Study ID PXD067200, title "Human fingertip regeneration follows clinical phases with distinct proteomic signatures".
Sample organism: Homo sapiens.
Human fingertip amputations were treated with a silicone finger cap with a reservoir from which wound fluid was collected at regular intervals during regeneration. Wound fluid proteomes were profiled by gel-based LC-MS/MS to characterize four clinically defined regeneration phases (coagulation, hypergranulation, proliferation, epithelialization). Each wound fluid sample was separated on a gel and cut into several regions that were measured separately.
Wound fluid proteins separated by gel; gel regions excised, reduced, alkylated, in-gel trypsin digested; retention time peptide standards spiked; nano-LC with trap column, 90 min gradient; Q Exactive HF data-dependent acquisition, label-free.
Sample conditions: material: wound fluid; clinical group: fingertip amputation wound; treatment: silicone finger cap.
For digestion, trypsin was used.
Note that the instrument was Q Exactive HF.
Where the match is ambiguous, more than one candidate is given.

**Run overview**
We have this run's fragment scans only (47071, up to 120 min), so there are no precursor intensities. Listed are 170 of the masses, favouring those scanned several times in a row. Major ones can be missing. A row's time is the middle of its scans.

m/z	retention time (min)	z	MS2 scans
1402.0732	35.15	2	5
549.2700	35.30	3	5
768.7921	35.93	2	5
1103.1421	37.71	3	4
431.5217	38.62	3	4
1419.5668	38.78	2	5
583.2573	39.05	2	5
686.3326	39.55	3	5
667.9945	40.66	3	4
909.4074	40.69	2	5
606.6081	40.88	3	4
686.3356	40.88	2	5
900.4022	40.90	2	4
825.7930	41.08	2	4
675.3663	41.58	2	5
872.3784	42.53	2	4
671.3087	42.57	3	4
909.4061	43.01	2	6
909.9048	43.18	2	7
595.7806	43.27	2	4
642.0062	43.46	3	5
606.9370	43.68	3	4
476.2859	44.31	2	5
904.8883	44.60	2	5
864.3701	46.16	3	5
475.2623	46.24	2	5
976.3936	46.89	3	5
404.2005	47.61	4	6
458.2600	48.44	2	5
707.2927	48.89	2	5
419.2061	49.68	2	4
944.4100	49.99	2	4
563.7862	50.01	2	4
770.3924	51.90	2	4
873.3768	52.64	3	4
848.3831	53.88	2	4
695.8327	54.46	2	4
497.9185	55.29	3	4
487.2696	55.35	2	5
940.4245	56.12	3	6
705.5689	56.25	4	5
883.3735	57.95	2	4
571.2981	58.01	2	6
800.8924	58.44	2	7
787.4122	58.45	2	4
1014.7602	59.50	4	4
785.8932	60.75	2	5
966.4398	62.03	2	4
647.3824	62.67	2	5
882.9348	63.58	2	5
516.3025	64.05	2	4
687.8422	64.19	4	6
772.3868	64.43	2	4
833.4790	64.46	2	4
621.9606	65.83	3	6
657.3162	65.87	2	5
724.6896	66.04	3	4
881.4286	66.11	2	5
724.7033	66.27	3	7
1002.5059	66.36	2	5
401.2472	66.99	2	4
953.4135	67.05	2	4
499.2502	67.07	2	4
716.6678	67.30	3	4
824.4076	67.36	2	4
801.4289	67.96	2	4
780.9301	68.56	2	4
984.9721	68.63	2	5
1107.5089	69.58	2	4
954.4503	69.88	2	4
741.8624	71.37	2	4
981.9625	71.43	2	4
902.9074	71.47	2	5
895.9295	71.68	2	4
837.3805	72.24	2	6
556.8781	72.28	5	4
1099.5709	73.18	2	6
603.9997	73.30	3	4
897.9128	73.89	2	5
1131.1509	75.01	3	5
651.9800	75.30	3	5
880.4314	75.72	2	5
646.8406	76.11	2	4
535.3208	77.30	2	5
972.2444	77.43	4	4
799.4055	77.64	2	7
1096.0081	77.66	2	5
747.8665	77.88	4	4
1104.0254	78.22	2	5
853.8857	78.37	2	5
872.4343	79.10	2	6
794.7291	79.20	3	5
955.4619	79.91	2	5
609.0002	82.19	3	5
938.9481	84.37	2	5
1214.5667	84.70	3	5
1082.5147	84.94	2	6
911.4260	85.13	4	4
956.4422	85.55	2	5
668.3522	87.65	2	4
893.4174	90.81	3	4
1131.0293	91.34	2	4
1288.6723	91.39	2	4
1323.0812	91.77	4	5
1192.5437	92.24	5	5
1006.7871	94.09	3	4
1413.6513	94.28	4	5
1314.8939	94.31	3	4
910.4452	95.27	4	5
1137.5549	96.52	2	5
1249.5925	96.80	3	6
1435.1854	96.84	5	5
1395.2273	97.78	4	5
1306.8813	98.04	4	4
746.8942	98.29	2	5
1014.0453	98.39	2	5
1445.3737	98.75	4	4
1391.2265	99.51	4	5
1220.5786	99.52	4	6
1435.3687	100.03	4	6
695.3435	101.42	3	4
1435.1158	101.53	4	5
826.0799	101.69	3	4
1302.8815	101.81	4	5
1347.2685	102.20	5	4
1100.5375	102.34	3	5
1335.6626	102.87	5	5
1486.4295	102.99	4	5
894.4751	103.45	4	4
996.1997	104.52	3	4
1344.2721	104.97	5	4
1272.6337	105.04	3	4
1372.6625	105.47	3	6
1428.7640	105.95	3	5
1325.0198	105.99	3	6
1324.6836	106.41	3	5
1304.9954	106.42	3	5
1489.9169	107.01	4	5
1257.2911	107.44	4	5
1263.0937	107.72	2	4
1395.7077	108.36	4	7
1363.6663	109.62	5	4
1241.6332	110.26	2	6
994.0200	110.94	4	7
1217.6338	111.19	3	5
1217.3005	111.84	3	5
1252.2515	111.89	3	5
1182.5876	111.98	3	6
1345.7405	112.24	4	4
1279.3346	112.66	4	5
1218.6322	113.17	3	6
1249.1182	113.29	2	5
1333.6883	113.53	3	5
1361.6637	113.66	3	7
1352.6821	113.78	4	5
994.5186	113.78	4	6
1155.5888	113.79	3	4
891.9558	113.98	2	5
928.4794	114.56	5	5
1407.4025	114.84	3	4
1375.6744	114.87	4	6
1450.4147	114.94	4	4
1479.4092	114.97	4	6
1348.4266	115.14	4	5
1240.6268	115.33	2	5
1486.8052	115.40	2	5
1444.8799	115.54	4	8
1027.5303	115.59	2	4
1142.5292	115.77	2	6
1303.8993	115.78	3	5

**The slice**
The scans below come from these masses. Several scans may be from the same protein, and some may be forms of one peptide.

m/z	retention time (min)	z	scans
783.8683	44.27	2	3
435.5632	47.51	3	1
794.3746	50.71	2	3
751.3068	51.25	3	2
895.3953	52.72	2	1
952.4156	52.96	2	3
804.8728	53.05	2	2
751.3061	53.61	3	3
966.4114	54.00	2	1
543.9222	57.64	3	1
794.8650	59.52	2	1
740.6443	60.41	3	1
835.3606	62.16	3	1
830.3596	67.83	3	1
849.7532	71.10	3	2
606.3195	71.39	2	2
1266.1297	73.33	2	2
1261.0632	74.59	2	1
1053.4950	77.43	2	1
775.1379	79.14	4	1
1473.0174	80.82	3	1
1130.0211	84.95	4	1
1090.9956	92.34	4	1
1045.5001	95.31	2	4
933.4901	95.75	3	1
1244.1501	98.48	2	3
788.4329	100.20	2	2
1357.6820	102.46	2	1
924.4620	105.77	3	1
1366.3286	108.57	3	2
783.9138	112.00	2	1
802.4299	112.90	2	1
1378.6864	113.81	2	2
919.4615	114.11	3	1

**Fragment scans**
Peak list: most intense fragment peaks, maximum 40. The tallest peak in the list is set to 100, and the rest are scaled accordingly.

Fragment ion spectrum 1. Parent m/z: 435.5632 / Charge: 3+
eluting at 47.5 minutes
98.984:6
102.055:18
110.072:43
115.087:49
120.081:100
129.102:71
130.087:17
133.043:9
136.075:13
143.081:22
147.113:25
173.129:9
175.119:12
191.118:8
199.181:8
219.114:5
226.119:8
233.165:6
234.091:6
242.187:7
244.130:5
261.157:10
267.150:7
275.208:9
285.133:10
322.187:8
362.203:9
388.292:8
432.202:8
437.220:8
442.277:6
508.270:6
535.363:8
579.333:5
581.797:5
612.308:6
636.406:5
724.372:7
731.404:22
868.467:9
Candidates:
* AAFFHGQALTNK (almost certain)
From: Ceruloplasmin (CP, P00450)
Annotated peaks: 110.072: imm(H); 115.087: a2; 120.081: imm(F); 129.102: y1-H2O; 130.087: y1-NH3; 143.081: b2; 147.113: y1; 191.118: AF-CO internal; 219.114: AF internal; 244.130: y2-NH3; 261.157: y2; 285.133: FH internal; 362.203: y3; 432.202: FFH internal; 437.220: b4; 508.270: y9^2; 581.797: y10^2; 731.404: y7; 868.467: y8

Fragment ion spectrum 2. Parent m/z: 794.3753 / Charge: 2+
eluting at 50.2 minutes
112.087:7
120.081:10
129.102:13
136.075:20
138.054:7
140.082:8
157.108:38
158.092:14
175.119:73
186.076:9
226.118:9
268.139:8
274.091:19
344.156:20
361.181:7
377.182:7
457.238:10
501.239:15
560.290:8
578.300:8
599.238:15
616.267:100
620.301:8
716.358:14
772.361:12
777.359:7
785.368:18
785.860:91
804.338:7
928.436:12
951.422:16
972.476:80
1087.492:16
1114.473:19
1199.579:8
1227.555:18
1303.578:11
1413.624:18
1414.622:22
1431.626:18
Candidates:
* RQSEDSTFYLGER (almost certain)
From: Ceruloplasmin (CP, P00450)
Annotated peaks: 112.087: imm(R-NH3); 120.081: imm(F); 136.075: imm(Y); 157.108: y1-H2O; 158.092: y1-NH3; 175.119: y1; 268.139: b2-NH3; 344.156: y3-NH3; 361.181: y3; 457.238: y4-NH3; 501.239: b4; 599.238: b5-NH3; 616.267: b5; 620.301: y5-NH3; 785.368: prec-H2O^2; 785.860: prec-NH3^2; 804.338: b7; 951.422: b8; 972.476: y8; 1087.492: y9; 1114.473: b9; 1227.555: b10; 1303.578: y11; 1413.624: b12; 1414.622: y12-NH3; 1431.626: y12

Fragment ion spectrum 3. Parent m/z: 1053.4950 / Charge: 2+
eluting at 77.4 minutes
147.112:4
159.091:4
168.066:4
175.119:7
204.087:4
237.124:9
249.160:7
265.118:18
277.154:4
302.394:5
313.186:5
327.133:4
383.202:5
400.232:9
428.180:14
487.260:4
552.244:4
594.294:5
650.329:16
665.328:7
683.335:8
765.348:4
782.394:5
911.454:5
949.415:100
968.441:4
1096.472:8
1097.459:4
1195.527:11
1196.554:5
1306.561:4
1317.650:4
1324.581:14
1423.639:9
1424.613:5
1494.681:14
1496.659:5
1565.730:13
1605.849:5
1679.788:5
Candidates:
* TYYIAAVEVEW[Oxidation]DYSPQR (more likely than not)
From: Ceruloplasmin (CP, P00450), if the peptide is right
Annotated peaks: 159.091: imm(W); 175.119: y1; 237.124: a2; 249.160: YI-CO internal; 265.118: b2; 277.154: YI internal; 327.133: YY internal; 383.202: y3-NH3; 400.232: y3; 428.180: b3; 487.260: y4; 594.294: b5-H2O; 650.329: y5; 665.328: b6-H2O; 683.335: b6; 765.348: y6; 782.394: b7; 911.454: b8; 949.415: y7-H2O; 1096.472: y8; 1195.527: y9; 1306.561: y10-H2O; 1324.581: y10; 1423.639: y11; 1494.681: y12; 1565.730: y13

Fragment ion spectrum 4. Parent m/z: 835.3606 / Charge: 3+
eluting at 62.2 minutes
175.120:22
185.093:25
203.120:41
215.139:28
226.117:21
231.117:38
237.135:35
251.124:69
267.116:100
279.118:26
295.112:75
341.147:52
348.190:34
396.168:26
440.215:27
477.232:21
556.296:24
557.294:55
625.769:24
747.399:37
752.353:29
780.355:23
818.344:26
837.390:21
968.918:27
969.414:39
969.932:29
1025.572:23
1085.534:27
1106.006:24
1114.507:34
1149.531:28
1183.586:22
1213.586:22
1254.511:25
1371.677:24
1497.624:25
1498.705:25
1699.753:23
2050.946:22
Candidates:
* M[Oxidation]FTTAPDQVDKE[Methyl]DEDFQESNK (less likely)
* M[Oxidation]FTTAPDQVDKEDE[Methyl]DFQESNK (less likely)
* M[Oxidation]FTTAPDQVDKED[Methyl]EDFQESNK (less likely)
* M[Oxidation]FTTAPDQVDKEDED[Methyl]FQESNK (less likely)
These differ only in where the modification sits.
From: Ceruloplasmin (CP, P00450), if the peptide is right
Annotated peaks (best match): 267.116: a2; 295.112: b2; 341.147: PDQ internal; 348.190: y3; 440.215: PDQV internal; 477.232: y4; 752.353: y6; 968.918: y16^2; 969.414: y16^2 iso1; 1254.511: y10; 1497.624: y12

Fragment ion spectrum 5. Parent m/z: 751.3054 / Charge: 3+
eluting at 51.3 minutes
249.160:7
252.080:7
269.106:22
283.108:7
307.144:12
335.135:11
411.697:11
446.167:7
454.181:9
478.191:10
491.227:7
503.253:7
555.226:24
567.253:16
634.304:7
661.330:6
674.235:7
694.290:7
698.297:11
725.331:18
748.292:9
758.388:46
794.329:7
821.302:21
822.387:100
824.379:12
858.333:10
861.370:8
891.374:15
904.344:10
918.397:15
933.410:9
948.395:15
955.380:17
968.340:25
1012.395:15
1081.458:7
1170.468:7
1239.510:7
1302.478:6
Candidates:
* MHSMNGFM[Dioxidation]YGNQPGLTM[Oxidation]C[Carbamidomethyl]K (less likely)
* MHSM[Dioxidation]NGFMYGNQPGLTM[Oxidation]C[Carbamidomethyl]K (less likely)
These differ only in where the modification sits.
From: Ceruloplasmin (CP, P00450), if the peptide is right
Annotated peaks (best match): 269.106: b2; 307.144: y2; 335.135: YGN internal; 411.697: y7^2; 454.181: y3; 491.227: y4-CH4SO; 555.226: y4; 661.330: y6-CH4SO; 725.331: y6; 758.388: y7-CH4SO; 822.387: y7; 891.374: b16-NH3^2; 933.410: y8-NH3; 968.340: b8; 1302.478: b11

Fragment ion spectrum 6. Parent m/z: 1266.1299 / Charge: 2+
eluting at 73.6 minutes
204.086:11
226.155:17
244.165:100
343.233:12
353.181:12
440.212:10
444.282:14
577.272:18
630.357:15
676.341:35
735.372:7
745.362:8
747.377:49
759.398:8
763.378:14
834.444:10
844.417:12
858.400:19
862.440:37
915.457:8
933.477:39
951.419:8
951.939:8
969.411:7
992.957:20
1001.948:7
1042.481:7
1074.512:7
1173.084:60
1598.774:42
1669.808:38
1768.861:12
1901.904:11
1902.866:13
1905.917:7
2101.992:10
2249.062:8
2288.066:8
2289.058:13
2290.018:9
Candidates:
* SVPPSASHVAPTETFTYEWTVPK (highly likely)
From: Ceruloplasmin (CP, P00450)
Annotated peaks: 226.155: y2-H2O; 244.165: y2; 343.233: y3; 353.181: PPSA internal; 440.212: PPSAS internal; 444.282: y4; 577.272: PPSASH internal; 630.357: y5; 735.372: a8; 745.362: b8-H2O; 759.398: y6; 763.378: b8; 834.444: a9; 844.417: b9-H2O; 862.440: b9; 915.457: b10-H2O; 933.477: b10; 1173.084: y21^2; 1598.774: y13; 1669.808: y14; 1768.861: y15; 1901.904: b18; 1905.917: y16; 2288.066: b21; 2289.058: b21 iso1

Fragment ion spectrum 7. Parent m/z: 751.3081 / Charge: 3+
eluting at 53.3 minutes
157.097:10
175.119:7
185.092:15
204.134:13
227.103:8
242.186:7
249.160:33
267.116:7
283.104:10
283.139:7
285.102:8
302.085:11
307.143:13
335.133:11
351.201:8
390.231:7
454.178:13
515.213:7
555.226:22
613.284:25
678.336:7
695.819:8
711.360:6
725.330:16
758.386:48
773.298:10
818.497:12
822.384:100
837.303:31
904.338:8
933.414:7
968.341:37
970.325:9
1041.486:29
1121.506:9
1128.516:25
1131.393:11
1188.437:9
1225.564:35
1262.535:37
Candidates:
* MHSM[Dioxidation]NGFMYGNQPGLTM[Oxidation]C[Carbamidomethyl]K (about even)
* M[Dioxidation]HSMNGFMYGNQPGLTM[Oxidation]C[Carbamidomethyl]K (about even)
These differ only in where the modification sits.
From: Ceruloplasmin (CP, P00450)
Annotated peaks (best match): 283.139: QPG internal; 307.143: y2; 335.133: YGN internal; 454.178: y3; 555.226: y4; 725.330: y6; 758.386: y7-CH4SO; 822.384: y7; 837.303: b7; 933.414: y8-NH3; 968.341: b8; 1121.506: y10

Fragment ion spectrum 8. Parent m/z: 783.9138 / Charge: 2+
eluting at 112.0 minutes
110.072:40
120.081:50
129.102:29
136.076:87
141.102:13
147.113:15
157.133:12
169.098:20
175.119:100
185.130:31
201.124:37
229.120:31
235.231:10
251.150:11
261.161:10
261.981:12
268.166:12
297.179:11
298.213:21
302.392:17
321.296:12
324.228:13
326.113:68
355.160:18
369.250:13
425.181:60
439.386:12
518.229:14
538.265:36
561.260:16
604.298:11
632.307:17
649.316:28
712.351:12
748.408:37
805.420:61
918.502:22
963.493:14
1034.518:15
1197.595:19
Candidates:
* DLYSGLIGPLIVC[Trioxidation]R (highly likely)
From: Ceruloplasmin (CP, P00450)
Annotated peaks: 136.076: imm(Y); 175.119: y1; 201.124: a2; 229.120: b2; 268.166: IGP internal; 324.228: PLI internal; 326.113: y2; 425.181: y3; 518.229: b5-H2O; 538.265: y4; 649.316: b6; 748.408: y6; 805.420: y7; 918.502: y8

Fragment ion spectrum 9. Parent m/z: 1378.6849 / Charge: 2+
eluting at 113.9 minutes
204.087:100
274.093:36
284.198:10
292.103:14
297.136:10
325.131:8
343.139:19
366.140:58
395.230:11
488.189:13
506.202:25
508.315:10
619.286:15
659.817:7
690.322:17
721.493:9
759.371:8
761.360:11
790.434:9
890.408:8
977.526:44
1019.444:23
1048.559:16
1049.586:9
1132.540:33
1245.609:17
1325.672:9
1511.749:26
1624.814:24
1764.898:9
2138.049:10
Candidates:
* [Acetyl]-HYYIAAEEIIWNYAPSGIDIFTK (highly likely)
From: Ceruloplasmin (CP, P00450)
Annotated peaks: 325.131: b2-H2O; 343.139: b2; 395.230: y3; 488.189: b3-H2O; 506.202: b3; 508.315: y4; 619.286: b4; 690.322: b5; 761.360: b6; 890.408: b7; 977.526: y9; 1019.444: b8; 1048.559: y10; 1132.540: b9; 1245.609: b10; 1325.672: y12; 1511.749: y13

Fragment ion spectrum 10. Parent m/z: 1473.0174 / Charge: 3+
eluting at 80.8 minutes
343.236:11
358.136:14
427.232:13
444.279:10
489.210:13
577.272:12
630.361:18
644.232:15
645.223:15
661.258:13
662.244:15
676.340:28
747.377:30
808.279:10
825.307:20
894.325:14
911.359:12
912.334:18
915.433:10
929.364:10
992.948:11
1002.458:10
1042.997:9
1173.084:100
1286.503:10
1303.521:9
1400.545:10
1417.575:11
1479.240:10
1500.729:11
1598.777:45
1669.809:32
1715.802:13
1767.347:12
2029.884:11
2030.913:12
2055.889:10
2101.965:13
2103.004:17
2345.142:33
Compared with scan 6, this peptide measures about 1885.79 Da heavier. Recurring here: scan 6's y3, y4, y5, y13, y14 and y21^2.
Candidates:
* NNEGTYYSPNYNPQSR[Deamidated]SVPPSASHVAPTETFTYEWTVPK (more likely than not)
* NNEGTYYSPNYNPQ[Deamidated]SRSVPPSASHVAPTETFTYEWTVPK (less likely)
These differ only in where the modification sits.
From: Ceruloplasmin (CP, P00450)
Annotated peaks (best match): 343.236: y3; 358.136: b3; 444.279: y4; 489.210: PNYN internal; 577.272: PPSASH internal; 630.361: y5; 661.258: b6-H2O; 662.244: b6-NH3; 825.307: b7-NH3; 911.359: b8-H2O; 912.334: b8-NH3; 929.364: b8; 1173.084: y21^2; 1286.503: b11-NH3; 1303.521: b11; 1400.545: b12-NH3; 1417.575: b12; 1500.729: y27^2; 1598.777: y13; 1669.809: y14; 2055.889: b18-NH3; 2345.142: y21

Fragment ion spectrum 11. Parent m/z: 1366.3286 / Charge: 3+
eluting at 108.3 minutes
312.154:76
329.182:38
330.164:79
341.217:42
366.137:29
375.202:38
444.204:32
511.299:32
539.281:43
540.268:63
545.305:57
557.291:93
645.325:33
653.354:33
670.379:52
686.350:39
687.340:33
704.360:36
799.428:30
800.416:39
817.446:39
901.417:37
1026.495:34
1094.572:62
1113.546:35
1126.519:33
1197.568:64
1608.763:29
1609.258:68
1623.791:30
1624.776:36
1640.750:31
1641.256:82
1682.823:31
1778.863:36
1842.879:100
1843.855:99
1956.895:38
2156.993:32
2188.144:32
Candidates:
* IDTINLFPATLFDAYM[Oxidation]VAQNPGEWM[Oxidation]LSC[Carbamidomethyl]QNLNHLK (highly likely)
From: Ceruloplasmin (CP, P00450)
Annotated peaks: 312.154: b3-H2O; 329.182: TIN internal; 330.164: b3; 341.217: INL internal; 375.202: NLF internal; 444.204: DTIN internal; 511.299: y4; 539.281: b5-H2O; 540.268: b5-NH3; 557.291: b5; 645.325: PATLFD internal; 653.354: b6-NH3; 670.379: b6; 687.340: y11^2; 799.428: b7-H2O; 800.416: b7-NH3; 817.446: b7; 1026.495: y8; 1113.546: y9; 1608.763: y28-CH4SO^2; 1609.258: y28-CH4SO^2 iso1; 1624.776: y13-CH4SO; 1640.750: y28^2; 1641.256: y28^2 iso1; 1778.863: y15-CH4SO; 1842.879: b16; 1956.895: y16

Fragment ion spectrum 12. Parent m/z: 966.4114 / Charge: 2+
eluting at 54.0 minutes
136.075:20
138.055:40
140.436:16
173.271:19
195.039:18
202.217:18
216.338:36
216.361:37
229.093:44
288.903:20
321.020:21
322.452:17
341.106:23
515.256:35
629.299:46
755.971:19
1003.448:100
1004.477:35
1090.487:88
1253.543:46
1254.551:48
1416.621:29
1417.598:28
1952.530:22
Candidates:
* NNEGTYYSPNYNPQS[Formyl]R (less likely)
From: Ceruloplasmin (CP, P00450), if the peptide is right
Annotated peaks: 136.075: imm(Y); 229.093: b2; 341.106: b3-NH3; 515.256: y4; 629.299: y5; 1003.448: y8; 1090.487: y9; 1253.543: y10; 1254.551: y10 iso1; 1416.621: y11

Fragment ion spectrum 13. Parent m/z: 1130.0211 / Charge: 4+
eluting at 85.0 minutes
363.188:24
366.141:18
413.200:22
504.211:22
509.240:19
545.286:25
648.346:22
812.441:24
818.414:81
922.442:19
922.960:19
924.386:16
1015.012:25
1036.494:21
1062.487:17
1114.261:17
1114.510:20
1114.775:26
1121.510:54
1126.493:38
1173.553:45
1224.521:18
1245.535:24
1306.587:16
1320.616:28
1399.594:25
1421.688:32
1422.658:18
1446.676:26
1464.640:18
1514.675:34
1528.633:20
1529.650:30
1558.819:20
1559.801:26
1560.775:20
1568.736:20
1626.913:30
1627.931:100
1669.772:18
Candidates:
* RDTANLFPQTSLTLHM[Oxidation]WPDTEGTFNVEC[Carbamidomethyl]LTTDHYTGGM[Oxidation]K (about even)
From: Ceruloplasmin (CP, P00450), if the peptide is right
Annotated peaks: 504.211: y9-H2O^2; 509.240: y5; 818.414: b7; 924.386: y8; 1015.012: b17^2; 1062.487: y10-CH4SO; 1126.493: y10; 1306.587: b23-NH3^2; 1320.616: y34^3; 1399.594: y12; 1464.640: y13-CH4SO; 1528.633: y13; 1558.819: b14
Looks chimeric with: EFNAETFTFHADIC[Carbamidomethyl]TLSEK [z=2] - 363.188: y3; 1036.494: y9; 1173.553: y10; 1568.736: y13

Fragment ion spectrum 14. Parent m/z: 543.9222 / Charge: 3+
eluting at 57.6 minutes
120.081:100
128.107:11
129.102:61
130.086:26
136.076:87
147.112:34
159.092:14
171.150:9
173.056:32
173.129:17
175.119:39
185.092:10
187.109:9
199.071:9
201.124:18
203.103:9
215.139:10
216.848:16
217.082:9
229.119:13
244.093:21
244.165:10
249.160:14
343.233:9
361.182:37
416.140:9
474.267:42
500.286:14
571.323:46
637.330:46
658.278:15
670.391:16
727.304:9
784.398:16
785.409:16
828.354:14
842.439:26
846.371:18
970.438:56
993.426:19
Against scan 2, this peptide measures about 42.01 Da heavier. Recurring here: scan 2's y1 and y3. Shifted by that mass: that scan's b5 to 658.278, b8 to 993.426.
Candidates:
* [Acetyl]-RQSEDSTFYLGER (about even)
From: Ceruloplasmin (CP, P00450), if the peptide is right
Annotated peaks: 120.081: imm(F); 136.076: imm(Y); 175.119: y1; 199.071: SE-H2O internal; 217.082: SE internal; 361.182: y3; 474.267: y4; 637.330: y5; 658.278: b5; 727.304: b6-H2O; 784.398: y6; 828.354: b7-H2O; 993.426: b8

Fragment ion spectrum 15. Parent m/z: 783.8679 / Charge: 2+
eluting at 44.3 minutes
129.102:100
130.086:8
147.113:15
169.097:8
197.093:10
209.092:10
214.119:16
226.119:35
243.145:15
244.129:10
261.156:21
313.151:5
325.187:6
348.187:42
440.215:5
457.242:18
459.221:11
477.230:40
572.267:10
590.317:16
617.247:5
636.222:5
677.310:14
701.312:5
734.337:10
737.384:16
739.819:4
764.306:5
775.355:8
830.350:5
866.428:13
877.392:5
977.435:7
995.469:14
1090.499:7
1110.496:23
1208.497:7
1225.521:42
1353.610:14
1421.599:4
Candidates:
* VNKDDEEFIESNK (almost certain)
From: Ceruloplasmin (CP, P00450)
Annotated peaks: 129.102: y1-H2O; 130.086: y1-NH3; 147.113: y1; 197.093: b2-NH3; 214.119: b2; 243.145: y2-H2O; 244.129: y2-NH3; 261.156: y2; 325.187: b3-NH3; 348.187: y3; 440.215: b4-NH3; 457.242: b4; 459.221: y4-H2O; 477.230: y4; 572.267: b5; 590.317: y5; 677.310: y11^2; 701.312: b6; 734.337: y12^2; 737.384: y6; 775.355: prec-NH3^2; 830.350: b7; 866.428: y7; 995.469: y8; 1090.499: b9; 1110.496: y9; 1208.497: y10-NH3; 1225.521: y10; 1353.610: y11

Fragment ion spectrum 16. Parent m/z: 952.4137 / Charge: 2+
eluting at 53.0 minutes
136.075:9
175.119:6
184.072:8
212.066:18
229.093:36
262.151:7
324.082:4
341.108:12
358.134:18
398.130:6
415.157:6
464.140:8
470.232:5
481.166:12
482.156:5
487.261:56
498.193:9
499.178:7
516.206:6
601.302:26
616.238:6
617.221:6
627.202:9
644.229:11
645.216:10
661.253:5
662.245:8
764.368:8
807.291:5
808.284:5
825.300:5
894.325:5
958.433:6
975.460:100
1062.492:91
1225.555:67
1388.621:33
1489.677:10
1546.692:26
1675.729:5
Candidates:
* NNEGTYYSPNYNPQSR (almost certain)
From: Ceruloplasmin (CP, P00450)
Annotated peaks: 136.075: imm(Y); 175.119: y1; 212.066: b2-NH3; 229.093: b2; 262.151: y2; 341.108: b3-NH3; 358.134: b3; 398.130: b4-NH3; 415.157: b4; 470.232: y4-NH3; 487.261: y4; 498.193: b5-H2O; 499.178: b5-NH3; 516.206: b5; 601.302: y5; 661.253: b6-H2O; 662.245: b6-NH3; 764.368: y6; 825.300: b7-NH3; 958.433: y8-NH3; 975.460: y8; 1062.492: y9; 1225.555: y10; 1388.621: y11; 1489.677: y12; 1546.692: y13; 1675.729: y14

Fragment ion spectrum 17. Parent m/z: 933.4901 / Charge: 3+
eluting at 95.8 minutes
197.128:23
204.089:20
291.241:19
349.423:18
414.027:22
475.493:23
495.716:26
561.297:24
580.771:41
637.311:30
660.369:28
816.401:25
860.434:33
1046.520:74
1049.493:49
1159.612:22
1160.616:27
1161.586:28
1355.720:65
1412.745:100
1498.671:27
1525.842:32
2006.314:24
Candidates:
* [Delta:H(2)C(2)]-ERGPEEEHLGILGPVIWAEVGDTIR (less likely)
From: Ceruloplasmin (CP, P00450), if the peptide is right
Annotated peaks: 197.128: PV internal; 495.716: b8^2; 561.297: y5; 580.771: b10^2; 637.311: b11^2; 660.369: y6; 860.434: y8; 1046.520: y9; 1159.612: y10; 1160.616: y10 iso1; 1355.720: y12; 1412.745: y13; 1525.842: y14

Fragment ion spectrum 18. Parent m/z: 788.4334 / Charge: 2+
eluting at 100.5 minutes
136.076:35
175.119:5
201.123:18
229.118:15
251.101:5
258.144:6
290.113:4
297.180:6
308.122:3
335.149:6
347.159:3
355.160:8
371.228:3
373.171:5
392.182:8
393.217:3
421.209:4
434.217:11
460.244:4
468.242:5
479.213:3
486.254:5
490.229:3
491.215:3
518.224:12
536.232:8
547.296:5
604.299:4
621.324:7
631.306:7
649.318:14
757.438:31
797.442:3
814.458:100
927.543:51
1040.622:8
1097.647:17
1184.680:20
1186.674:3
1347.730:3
Against scan 8, the neutral mass is about 9.04 Da heavier. Recurring here: that scan's b2, b6 and y1. Shifted by that mass: scan 8's y2 to 335.149, y3 to 434.217, y4 to 547.296, y6 to 757.438, y7 to 814.458.
Candidates:
* DLYSGLIGPLIVC[Carbamidomethyl]R (almost certain)
From: Ceruloplasmin (CP, P00450)
Annotated peaks: 136.076: imm(Y); 175.119: y1; 201.123: a2; 229.118: b2; 251.101: YS internal; 258.144: SGL internal; 290.113: YSG-H2O internal; 308.122: YSG internal; 335.149: y2; 371.228: SGLI internal; 392.182: b3; 421.209: LYSG internal; 434.217: y3; 479.213: b4; 518.224: b5-H2O; 536.232: b5; 547.296: y4; 621.324: a6; 631.306: b6-H2O; 649.318: b6; 757.438: y6; 814.458: y7; 927.543: y8; 1040.622: y9; 1097.647: y10; 1184.680: y11; 1347.730: y12

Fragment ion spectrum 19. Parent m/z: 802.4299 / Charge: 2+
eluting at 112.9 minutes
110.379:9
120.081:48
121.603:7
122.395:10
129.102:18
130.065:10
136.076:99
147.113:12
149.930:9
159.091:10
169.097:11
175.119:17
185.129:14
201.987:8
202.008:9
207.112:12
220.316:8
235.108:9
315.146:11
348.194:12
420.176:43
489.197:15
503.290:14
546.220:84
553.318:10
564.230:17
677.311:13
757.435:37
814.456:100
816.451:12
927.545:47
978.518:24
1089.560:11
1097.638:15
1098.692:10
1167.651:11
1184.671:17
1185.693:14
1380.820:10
Relative to scan 18, this peptide measures about 27.99 Da heavier. The peaks in common include that scan's y1, y6, y7, y8, y10 and y11. Moved by the same mass: scan 18's b3 to 420.176, b5 to 564.230, b6 to 677.311.
Candidates:
* [Formyl]-DLYSGLIGPLIVC[Carbamidomethyl]R (highly likely)
From: Ceruloplasmin (CP, P00450)
Annotated peaks: 136.076: imm(Y); 175.119: y1; 420.176: b3; 489.197: b4-H2O; 546.220: b5-H2O; 564.230: b5; 677.311: b6; 757.435: y6; 814.456: y7; 927.545: y8; 1097.638: y10; 1167.651: y11-NH3; 1184.671: y11

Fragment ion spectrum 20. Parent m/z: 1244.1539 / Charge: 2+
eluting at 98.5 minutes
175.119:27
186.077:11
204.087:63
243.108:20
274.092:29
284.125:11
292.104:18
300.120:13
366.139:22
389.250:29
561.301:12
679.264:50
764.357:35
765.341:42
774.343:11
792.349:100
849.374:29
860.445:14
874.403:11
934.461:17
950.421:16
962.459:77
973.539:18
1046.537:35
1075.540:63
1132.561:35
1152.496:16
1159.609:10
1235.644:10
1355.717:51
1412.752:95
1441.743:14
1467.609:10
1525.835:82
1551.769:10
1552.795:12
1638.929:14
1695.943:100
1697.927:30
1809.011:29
Candidates:
* GPEEEHLGILGPVIWAEVGDTIR (almost certain)
From: Ceruloplasmin (CP, P00450)
Annotated peaks: 175.119: y1; 284.125: b3; 389.250: y3; 561.301: y5; 679.264: b6; 764.357: a7; 774.343: b7-H2O; 792.349: b7; 849.374: b8; 860.445: y8; 934.461: a9; 962.459: b9; 973.539: y18^2; 1046.537: y9; 1075.540: b10; 1132.561: b11; 1159.609: y10; 1235.644: prec-NH3^2; 1355.717: y12; 1412.752: y13; 1525.835: y14; 1638.929: y15; 1695.943: y16; 1809.011: y17

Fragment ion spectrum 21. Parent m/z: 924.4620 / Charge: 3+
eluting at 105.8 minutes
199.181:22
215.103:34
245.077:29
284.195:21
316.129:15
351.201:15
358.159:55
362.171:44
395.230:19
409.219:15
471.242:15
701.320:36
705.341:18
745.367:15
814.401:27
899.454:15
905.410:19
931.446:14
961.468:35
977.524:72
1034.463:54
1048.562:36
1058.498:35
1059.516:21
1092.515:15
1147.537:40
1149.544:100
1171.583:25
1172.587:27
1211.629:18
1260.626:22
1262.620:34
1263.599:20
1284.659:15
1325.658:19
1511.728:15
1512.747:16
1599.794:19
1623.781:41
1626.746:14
Relative to scan 9, this peptide measures about 15.01 Da heavier. The peaks in common include scan 9's y3, y9, y10, y12 and y13. Moved by the same mass: scan 9's b5 to 705.341, b7 to 905.410, b8 to 1034.463, b9 to 1147.537, b10 to 1260.626.
Candidates:
* H[Carbamidomethyl]YYIAAEEIIWNYAPSGIDIFTK (more likely than not)
From: Ceruloplasmin (CP, P00450), if the peptide is right
Annotated peaks: 395.230: y3; 705.341: b5; 905.410: b7; 977.524: y9; 1034.463: b8; 1048.562: y10; 1147.537: b9; 1211.629: y11; 1260.626: b10; 1262.620: b21^2; 1325.658: y12; 1511.728: y13

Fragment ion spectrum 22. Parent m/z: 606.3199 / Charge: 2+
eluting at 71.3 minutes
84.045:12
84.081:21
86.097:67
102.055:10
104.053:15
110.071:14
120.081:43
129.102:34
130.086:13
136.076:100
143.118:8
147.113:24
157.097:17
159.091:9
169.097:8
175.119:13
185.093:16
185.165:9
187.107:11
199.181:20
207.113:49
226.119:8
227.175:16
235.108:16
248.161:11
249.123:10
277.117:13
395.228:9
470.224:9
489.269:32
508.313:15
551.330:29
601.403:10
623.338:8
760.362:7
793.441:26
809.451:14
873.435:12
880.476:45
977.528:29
Compared with scan 9, this peptide measures about 1544.73 Da lighter. Recurring here: that scan's y3, y4 and y9.
Candidates:
* YAPSGIDIFTK (almost certain)
From: Ceruloplasmin (CP, P00450)
Annotated peaks: 84.081: imm(K-NH3); 86.097: imm(L/I); 120.081: imm(F); 129.102: y1-H2O; 130.086: y1-NH3; 136.076: imm(Y); 147.113: y1; 157.097: PS-CO internal; 169.097: AP internal; 185.093: PS internal; 207.113: a2; 235.108: b2; 248.161: y2; 249.123: FT internal; 395.228: y3; 470.224: PSGID internal; 489.269: y9^2; 508.313: y4; 623.338: y5; 793.441: y7; 880.476: y8; 977.528: y9

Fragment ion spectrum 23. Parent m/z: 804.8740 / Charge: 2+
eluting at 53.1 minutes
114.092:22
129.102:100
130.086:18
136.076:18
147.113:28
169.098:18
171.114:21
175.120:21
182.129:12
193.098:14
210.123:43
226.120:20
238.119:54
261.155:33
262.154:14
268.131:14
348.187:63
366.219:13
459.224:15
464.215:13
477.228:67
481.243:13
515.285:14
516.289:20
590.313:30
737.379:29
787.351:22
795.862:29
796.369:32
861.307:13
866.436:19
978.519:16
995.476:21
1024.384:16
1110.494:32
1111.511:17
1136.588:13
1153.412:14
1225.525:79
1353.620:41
Relative to scan 15, this peptide measures about 42.01 Da heavier. Recurring here: that scan's y4, y5, y6, y7, y8, y9, y10 and y11.
Candidates:
* [Acetyl]-VNKDDEEFIESNK (more likely than not)
* VNK[Acetyl]DDEEFIESNK (less likely)
These differ only in where the modification sits.
From: Ceruloplasmin (CP, P00450)
Annotated peaks (best match): 114.092: a1; 129.102: y1-H2O; 130.086: y1-NH3; 147.113: y1; 238.119: b2-H2O; 261.155: y2; 348.187: y3; 366.219: b3-H2O; 459.224: y4-H2O; 477.228: y4; 481.243: b4-H2O; 590.313: y5; 737.379: y6; 795.862: prec-H2O^2; 796.369: prec-NH3^2; 866.436: y7; 995.476: y8; 1110.494: y9; 1225.525: y10; 1353.620: y11

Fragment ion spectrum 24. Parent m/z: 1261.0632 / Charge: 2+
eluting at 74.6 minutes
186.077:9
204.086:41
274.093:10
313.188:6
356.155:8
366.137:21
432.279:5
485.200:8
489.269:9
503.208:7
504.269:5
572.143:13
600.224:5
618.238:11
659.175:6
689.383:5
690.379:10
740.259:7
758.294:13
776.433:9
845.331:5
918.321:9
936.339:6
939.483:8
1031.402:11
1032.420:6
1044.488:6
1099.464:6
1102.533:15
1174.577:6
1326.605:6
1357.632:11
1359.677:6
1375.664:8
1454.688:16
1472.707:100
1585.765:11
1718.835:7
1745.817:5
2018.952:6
Candidates:
* SGAGTEDSAC[Carbamidomethyl]IPW[Oxidation]AYYSTVDQVK (less likely)
From: Ceruloplasmin (CP, P00450), if the peptide is right
Annotated peaks: 356.155: b5-H2O; 485.200: b6-H2O; 489.269: y4; 503.208: b6; 600.224: b7-H2O; 618.238: b7; 689.383: y6; 758.294: b9-H2O; 918.321: b10-H2O; 936.339: b10; 939.483: y8; 1031.402: b11-H2O; 1102.533: y9; 1357.632: y11-H2O; 1375.664: y11; 1454.688: y12-H2O; 1472.707: y12; 1585.765: y13; 1745.817: y14; 2018.952: y17

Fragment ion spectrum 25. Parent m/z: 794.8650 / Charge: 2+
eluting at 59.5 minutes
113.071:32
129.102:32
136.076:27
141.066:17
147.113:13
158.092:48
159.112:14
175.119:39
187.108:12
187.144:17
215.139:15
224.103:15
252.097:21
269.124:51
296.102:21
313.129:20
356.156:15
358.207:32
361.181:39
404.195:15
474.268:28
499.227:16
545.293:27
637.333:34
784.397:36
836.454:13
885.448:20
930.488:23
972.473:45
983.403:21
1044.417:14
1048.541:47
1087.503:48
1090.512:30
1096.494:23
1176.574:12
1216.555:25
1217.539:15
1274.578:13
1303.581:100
Relative to scan 2, the neutral mass is about 0.98 Da heavier. Shared peaks include scan 2's y1, y3, y8, y9 and y11.
Candidates:
* R[Deamidated]QSEDSTFYLGER (highly likely)
From: Ceruloplasmin (CP, P00450)
Annotated peaks: 136.076: imm(Y); 158.092: y1-NH3; 175.119: y1; 269.124: b2-NH3; 356.156: b3-NH3; 361.181: y3; 474.268: y4; 637.333: y5; 784.397: y6; 885.448: y7; 972.473: y8; 1087.503: y9; 1216.555: y10; 1303.581: y11

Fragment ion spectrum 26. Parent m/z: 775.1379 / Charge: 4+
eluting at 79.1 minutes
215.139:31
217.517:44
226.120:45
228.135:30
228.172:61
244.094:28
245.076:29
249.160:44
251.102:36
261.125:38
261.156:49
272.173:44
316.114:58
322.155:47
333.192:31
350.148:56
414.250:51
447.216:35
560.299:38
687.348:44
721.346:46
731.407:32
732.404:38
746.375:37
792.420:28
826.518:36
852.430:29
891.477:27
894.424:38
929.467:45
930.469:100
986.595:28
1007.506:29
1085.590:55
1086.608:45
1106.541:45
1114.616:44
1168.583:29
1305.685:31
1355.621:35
Candidates: none found

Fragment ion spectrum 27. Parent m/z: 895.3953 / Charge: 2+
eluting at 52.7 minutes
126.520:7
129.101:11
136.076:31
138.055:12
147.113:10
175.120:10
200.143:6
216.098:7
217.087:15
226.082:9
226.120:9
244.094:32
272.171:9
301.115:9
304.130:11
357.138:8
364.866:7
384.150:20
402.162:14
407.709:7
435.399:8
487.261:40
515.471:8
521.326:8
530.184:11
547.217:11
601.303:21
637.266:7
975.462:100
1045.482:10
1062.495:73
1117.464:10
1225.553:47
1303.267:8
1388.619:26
Compared with scan 16, the neutral mass is about 114.04 Da lighter. Shared peaks include scan 16's y1, y4, y5, y8, y9, y10 and y11. Shifted by that mass: that scan's b3 to 244.094 (b2 here), b4 to 301.115 (b3 here), b5 to 402.162 (b4 here).
Candidates:
* NEGTYYSPNYNPQSR (almost certain)
From: Ceruloplasmin (CP, P00450)
Annotated peaks: 136.076: imm(Y); 175.120: y1; 216.098: a2; 226.082: b2-H2O; 226.120: PQ internal; 244.094: b2; 301.115: b3; 384.150: b4-H2O; 402.162: b4; 487.261: y4; 547.217: b5-H2O; 601.303: y5; 975.462: y8; 1045.482: y9-NH3; 1062.495: y9; 1225.553: y10; 1388.619: y11

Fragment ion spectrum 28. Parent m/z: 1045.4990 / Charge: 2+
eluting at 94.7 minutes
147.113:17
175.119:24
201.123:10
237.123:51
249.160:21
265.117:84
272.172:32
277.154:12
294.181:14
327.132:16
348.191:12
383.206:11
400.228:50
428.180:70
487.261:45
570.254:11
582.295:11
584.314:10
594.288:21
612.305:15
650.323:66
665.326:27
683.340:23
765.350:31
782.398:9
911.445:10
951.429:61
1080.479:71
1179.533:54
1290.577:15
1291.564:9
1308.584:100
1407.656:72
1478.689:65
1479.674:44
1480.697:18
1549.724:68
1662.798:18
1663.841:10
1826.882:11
Candidates:
* TYYIAAVEVEWDYSPQR (almost certain)
From: Ceruloplasmin (CP, P00450)
Annotated peaks: 175.119: y1; 237.123: a2; 249.160: YI-CO internal; 265.117: b2; 277.154: YI internal; 327.132: YY internal; 348.191: YIA internal; 383.206: y3-NH3; 400.228: y3; 428.180: b3; 487.261: y4; 594.288: b5-H2O; 612.305: b5; 650.323: y5; 665.326: b6-H2O; 683.340: b6; 765.350: y6; 782.398: b7; 911.445: b8; 951.429: y7; 1080.479: y8; 1179.533: y9; 1290.577: y10-H2O; 1291.564: y10-NH3; 1308.584: y10; 1407.656: y11; 1478.689: y12; 1549.724: y13; 1662.798: y14

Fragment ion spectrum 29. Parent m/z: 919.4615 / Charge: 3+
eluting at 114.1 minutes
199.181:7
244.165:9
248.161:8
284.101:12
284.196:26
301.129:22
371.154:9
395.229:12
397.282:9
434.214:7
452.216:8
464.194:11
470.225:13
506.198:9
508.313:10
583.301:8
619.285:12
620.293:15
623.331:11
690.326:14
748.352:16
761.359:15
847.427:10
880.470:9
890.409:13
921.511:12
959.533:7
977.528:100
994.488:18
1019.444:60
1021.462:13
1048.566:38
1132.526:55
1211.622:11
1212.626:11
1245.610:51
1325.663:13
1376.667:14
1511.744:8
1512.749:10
The same neutral mass and time as scan 9, whose b9, b10, y3, y4, y9, y10, y12 and y13 recur. So it is probably the same peptide, although on its own this scan gives no match.
Candidates: unknown

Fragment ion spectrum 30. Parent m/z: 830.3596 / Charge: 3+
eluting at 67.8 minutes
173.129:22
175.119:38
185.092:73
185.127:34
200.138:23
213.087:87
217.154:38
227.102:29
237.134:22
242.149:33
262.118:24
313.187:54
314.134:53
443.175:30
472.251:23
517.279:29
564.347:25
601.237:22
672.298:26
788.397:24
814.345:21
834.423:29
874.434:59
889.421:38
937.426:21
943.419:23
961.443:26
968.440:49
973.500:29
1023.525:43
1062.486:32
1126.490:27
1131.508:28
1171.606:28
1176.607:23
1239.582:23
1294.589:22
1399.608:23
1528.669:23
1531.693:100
Candidates:
* PDTEGTFNVEC[Carbamidomethyl]LTTDHYTGGM[Oxidation]K (highly likely)
From: Ceruloplasmin (CP, P00450)
Annotated peaks: 185.092: a2; 213.087: b2; 314.134: b3; 443.175: b4; 601.237: b6; 672.298: y6; 814.345: y14^2; 943.419: b9-H2O; 961.443: b9; 1062.486: y10-CH4SO; 1126.490: y10; 1239.582: y11; 1399.608: y12; 1528.669: y13

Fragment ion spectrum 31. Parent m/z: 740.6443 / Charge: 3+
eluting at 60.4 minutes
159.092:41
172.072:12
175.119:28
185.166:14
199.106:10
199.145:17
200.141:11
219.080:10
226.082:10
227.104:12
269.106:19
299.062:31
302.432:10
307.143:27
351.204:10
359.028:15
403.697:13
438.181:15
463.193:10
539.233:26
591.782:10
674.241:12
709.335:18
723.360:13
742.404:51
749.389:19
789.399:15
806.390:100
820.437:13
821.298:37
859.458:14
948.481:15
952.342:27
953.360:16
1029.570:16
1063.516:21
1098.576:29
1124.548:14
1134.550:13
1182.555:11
Candidates:
* MHSM[Oxidation]NGFMYGNQPGLTMC[Carbamidomethyl]K (highly likely)
From: Ceruloplasmin (CP, P00450)
Annotated peaks: 269.106: b2; 307.143: y2; 403.697: y7^2; 438.181: y3; 463.193: YGNQ internal; 539.233: y4; 674.241: b6; 709.335: y6; 806.390: y7; 821.298: b7; 952.342: b8

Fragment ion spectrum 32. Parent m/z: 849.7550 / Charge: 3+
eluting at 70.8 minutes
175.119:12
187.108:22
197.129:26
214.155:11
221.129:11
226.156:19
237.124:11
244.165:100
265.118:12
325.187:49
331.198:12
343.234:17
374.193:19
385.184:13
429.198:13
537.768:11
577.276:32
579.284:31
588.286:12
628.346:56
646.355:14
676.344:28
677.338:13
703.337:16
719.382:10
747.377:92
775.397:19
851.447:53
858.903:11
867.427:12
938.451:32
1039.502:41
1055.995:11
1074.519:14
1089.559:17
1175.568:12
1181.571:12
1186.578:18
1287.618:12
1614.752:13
Candidates:
* SVPPSASHVAPTETFTYEW[Oxidation]TVPK (about even)
From: Ceruloplasmin (CP, P00450), if the peptide is right
Annotated peaks: 187.108: b2; 226.156: y2-H2O; 244.165: y2; 343.234: y3; 429.198: PTET internal; 577.276: PPSASH internal; 579.284: PSASHV internal; 628.346: y5-H2O; 646.355: y5; 775.397: y6; 938.451: y7; 1039.502: y8; 1186.578: y9; 1287.618: y10; 1614.752: y13

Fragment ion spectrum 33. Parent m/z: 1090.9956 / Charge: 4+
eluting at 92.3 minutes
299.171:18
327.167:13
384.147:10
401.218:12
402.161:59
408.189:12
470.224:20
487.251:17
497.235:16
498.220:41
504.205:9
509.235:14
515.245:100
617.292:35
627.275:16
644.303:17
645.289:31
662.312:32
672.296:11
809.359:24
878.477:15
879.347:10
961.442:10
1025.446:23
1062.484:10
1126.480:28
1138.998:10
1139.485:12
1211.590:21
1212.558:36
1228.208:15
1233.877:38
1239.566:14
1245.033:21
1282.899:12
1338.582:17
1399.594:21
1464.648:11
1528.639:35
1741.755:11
Against scan 30, this peptide measures about 1871.90 Da heavier. Shared peaks include that scan's y6, y10, y11, y12 and y13.
Candidates:
* DTANLFPQTSLTLHM[Oxidation]WPDTEGTFNVEC[Carbamidomethyl]LTTDHYTGGM[Oxidation]K (highly likely)
From: Ceruloplasmin (CP, P00450)
Annotated peaks: 299.171: ANL internal; 327.167: PQT internal; 384.147: b4-H2O; 402.161: b4; 408.189: y4; 487.251: a5; 497.235: b5-H2O; 498.220: b5-NH3; 509.235: y5; 515.245: b5; 644.303: b6-H2O; 645.289: b6-NH3; 662.312: b6; 672.296: y6; 809.359: y7; 1025.446: y9; 1062.484: y10-CH4SO; 1126.480: y10; 1138.998: y20^2; 1233.877: y32^3; 1239.566: y11; 1245.033: y22^2; 1282.899: y33^3; 1399.594: y12; 1464.648: y13-CH4SO; 1528.639: y13; 1741.755: y15

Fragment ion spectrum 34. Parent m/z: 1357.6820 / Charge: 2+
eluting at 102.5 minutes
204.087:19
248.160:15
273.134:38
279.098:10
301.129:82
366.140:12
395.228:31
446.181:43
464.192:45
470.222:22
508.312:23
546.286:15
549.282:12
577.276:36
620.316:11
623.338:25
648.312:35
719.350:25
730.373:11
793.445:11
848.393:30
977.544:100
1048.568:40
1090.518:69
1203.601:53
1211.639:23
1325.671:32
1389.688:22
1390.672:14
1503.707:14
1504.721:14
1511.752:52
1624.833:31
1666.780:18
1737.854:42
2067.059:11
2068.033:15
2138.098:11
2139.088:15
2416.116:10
Relative to scan 9, this peptide measures about 42.01 Da lighter. The peaks in common include scan 9's y3, y4, y10, y12 and y13. Moved by the same mass: scan 9's b2 to 301.129, b3 to 464.192, b4 to 577.276, b5 to 648.312, b6 to 719.350.
Candidates:
* HYYIAAEEIIWNYAPSGIDIFTK (almost certain)
From: Ceruloplasmin (CP, P00450)
Annotated peaks: 248.160: y2; 273.134: a2; 301.129: b2; 395.228: y3; 446.181: b3-H2O; 464.192: b3; 470.222: PSGID internal; 508.312: y4; 549.282: a4; 577.276: b4; 620.316: a5; 623.338: y5; 648.312: b5; 719.350: b6; 793.445: y7; 848.393: b7; 1048.568: y10; 1090.518: b9; 1203.601: b10; 1211.639: y11; 1325.671: y12; 1389.688: b11; 1511.752: y13; 1624.833: y14; 1666.780: b13; 2067.059: y18; 2138.098: y19; 2139.088: y19 iso1

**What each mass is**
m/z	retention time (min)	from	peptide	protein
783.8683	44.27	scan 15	VNKDDEEFIESNK	CP
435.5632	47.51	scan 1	AAFFHGQALTNK	CP
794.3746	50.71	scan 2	RQSEDSTFYLGER	CP
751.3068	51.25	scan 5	MHSMNGFM[Dioxidation]YGNQPGLTM[Oxidation]C[Carbamidomethyl]K (only a guess)	CP, if the peptide is right
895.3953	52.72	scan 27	NEGTYYSPNYNPQSR	CP
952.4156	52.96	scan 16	NNEGTYYSPNYNPQSR	CP
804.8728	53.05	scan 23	[Acetyl]-VNKDDEEFIESNK (site uncertain)	CP
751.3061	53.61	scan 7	MHSM[Dioxidation]NGFMYGNQPGLTM[Oxidation]C[Carbamidomethyl]K (site uncertain)	CP
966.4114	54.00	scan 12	NNEGTYYSPNYNPQS[Formyl]R (only a guess)	CP, if the peptide is right
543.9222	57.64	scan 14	[Acetyl]-RQSEDSTFYLGER (uncertain)	CP, if the peptide is right
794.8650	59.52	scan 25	R[Deamidated]QSEDSTFYLGER	CP
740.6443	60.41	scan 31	MHSM[Oxidation]NGFMYGNQPGLTMC[Carbamidomethyl]K	CP
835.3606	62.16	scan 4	M[Oxidation]FTTAPDQVDKE[Methyl]DEDFQESNK (only a guess)	CP, if the peptide is right
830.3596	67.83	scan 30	PDTEGTFNVEC[Carbamidomethyl]LTTDHYTGGM[Oxidation]K	CP
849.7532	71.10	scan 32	SVPPSASHVAPTETFTYEW[Oxidation]TVPK (only a guess)	CP, if the peptide is right
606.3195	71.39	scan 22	YAPSGIDIFTK	CP
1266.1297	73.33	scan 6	SVPPSASHVAPTETFTYEWTVPK	CP
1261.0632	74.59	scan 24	SGAGTEDSAC[Carbamidomethyl]IPW[Oxidation]AYYSTVDQVK (only a guess)	CP, if the peptide is right
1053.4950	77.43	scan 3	TYYIAAVEVEW[Oxidation]DYSPQR (uncertain)	CP, if the peptide is right
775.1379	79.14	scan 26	unknown	-
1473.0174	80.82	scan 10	NNEGTYYSPNYNPQSR[Deamidated]SVPPSASHVAPTETFTYEWTVPK (site uncertain)	CP
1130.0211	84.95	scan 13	RDTANLFPQTSLTLHM[Oxidation]WPDTEGTFNVEC[Carbamidomethyl]LTTDHYTGGM[Oxidation]K (uncertain)	CP, if the peptide is right
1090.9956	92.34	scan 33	DTANLFPQTSLTLHM[Oxidation]WPDTEGTFNVEC[Carbamidomethyl]LTTDHYTGGM[Oxidation]K	CP
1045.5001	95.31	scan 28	TYYIAAVEVEWDYSPQR	CP
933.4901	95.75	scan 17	[Delta:H(2)C(2)]-ERGPEEEHLGILGPVIWAEVGDTIR (only a guess)	CP, if the peptide is right
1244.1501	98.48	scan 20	GPEEEHLGILGPVIWAEVGDTIR	CP
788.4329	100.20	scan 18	DLYSGLIGPLIVC[Carbamidomethyl]R	CP
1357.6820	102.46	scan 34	HYYIAAEEIIWNYAPSGIDIFTK	CP
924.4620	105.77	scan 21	H[Carbamidomethyl]YYIAAEEIIWNYAPSGIDIFTK (uncertain)	CP, if the peptide is right
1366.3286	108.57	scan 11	IDTINLFPATLFDAYM[Oxidation]VAQNPGEWM[Oxidation]LSC[Carbamidomethyl]QNLNHLK	CP
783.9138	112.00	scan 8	DLYSGLIGPLIVC[Trioxidation]R	CP
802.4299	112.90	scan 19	[Formyl]-DLYSGLIGPLIVC[Carbamidomethyl]R	CP
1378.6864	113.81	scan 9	[Acetyl]-HYYIAAEEIIWNYAPSGIDIFTK	CP
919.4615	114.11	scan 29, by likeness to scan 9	[Acetyl]-HYYIAAEEIIWNYAPSGIDIFTK	CP

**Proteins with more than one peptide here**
- Scans 1, 2, 6, 7, 8, 9, 10, 11, 15, 16, 18, 19, 20, 22, 23, 25, 27, 28, 30, 31, 33 and 34: 16 peptides of Ceruloplasmin (CP, P00450). These scans cover residues 296-307, 311-345, 373-395, 440-462, 485-523, 620-638, 673-710, 720-749, 888-901 and 945-957 of its 1065 residues. Scans 3, 4, 5, 12, 13, 14, 17, 21, 24 and 32 may belong here too.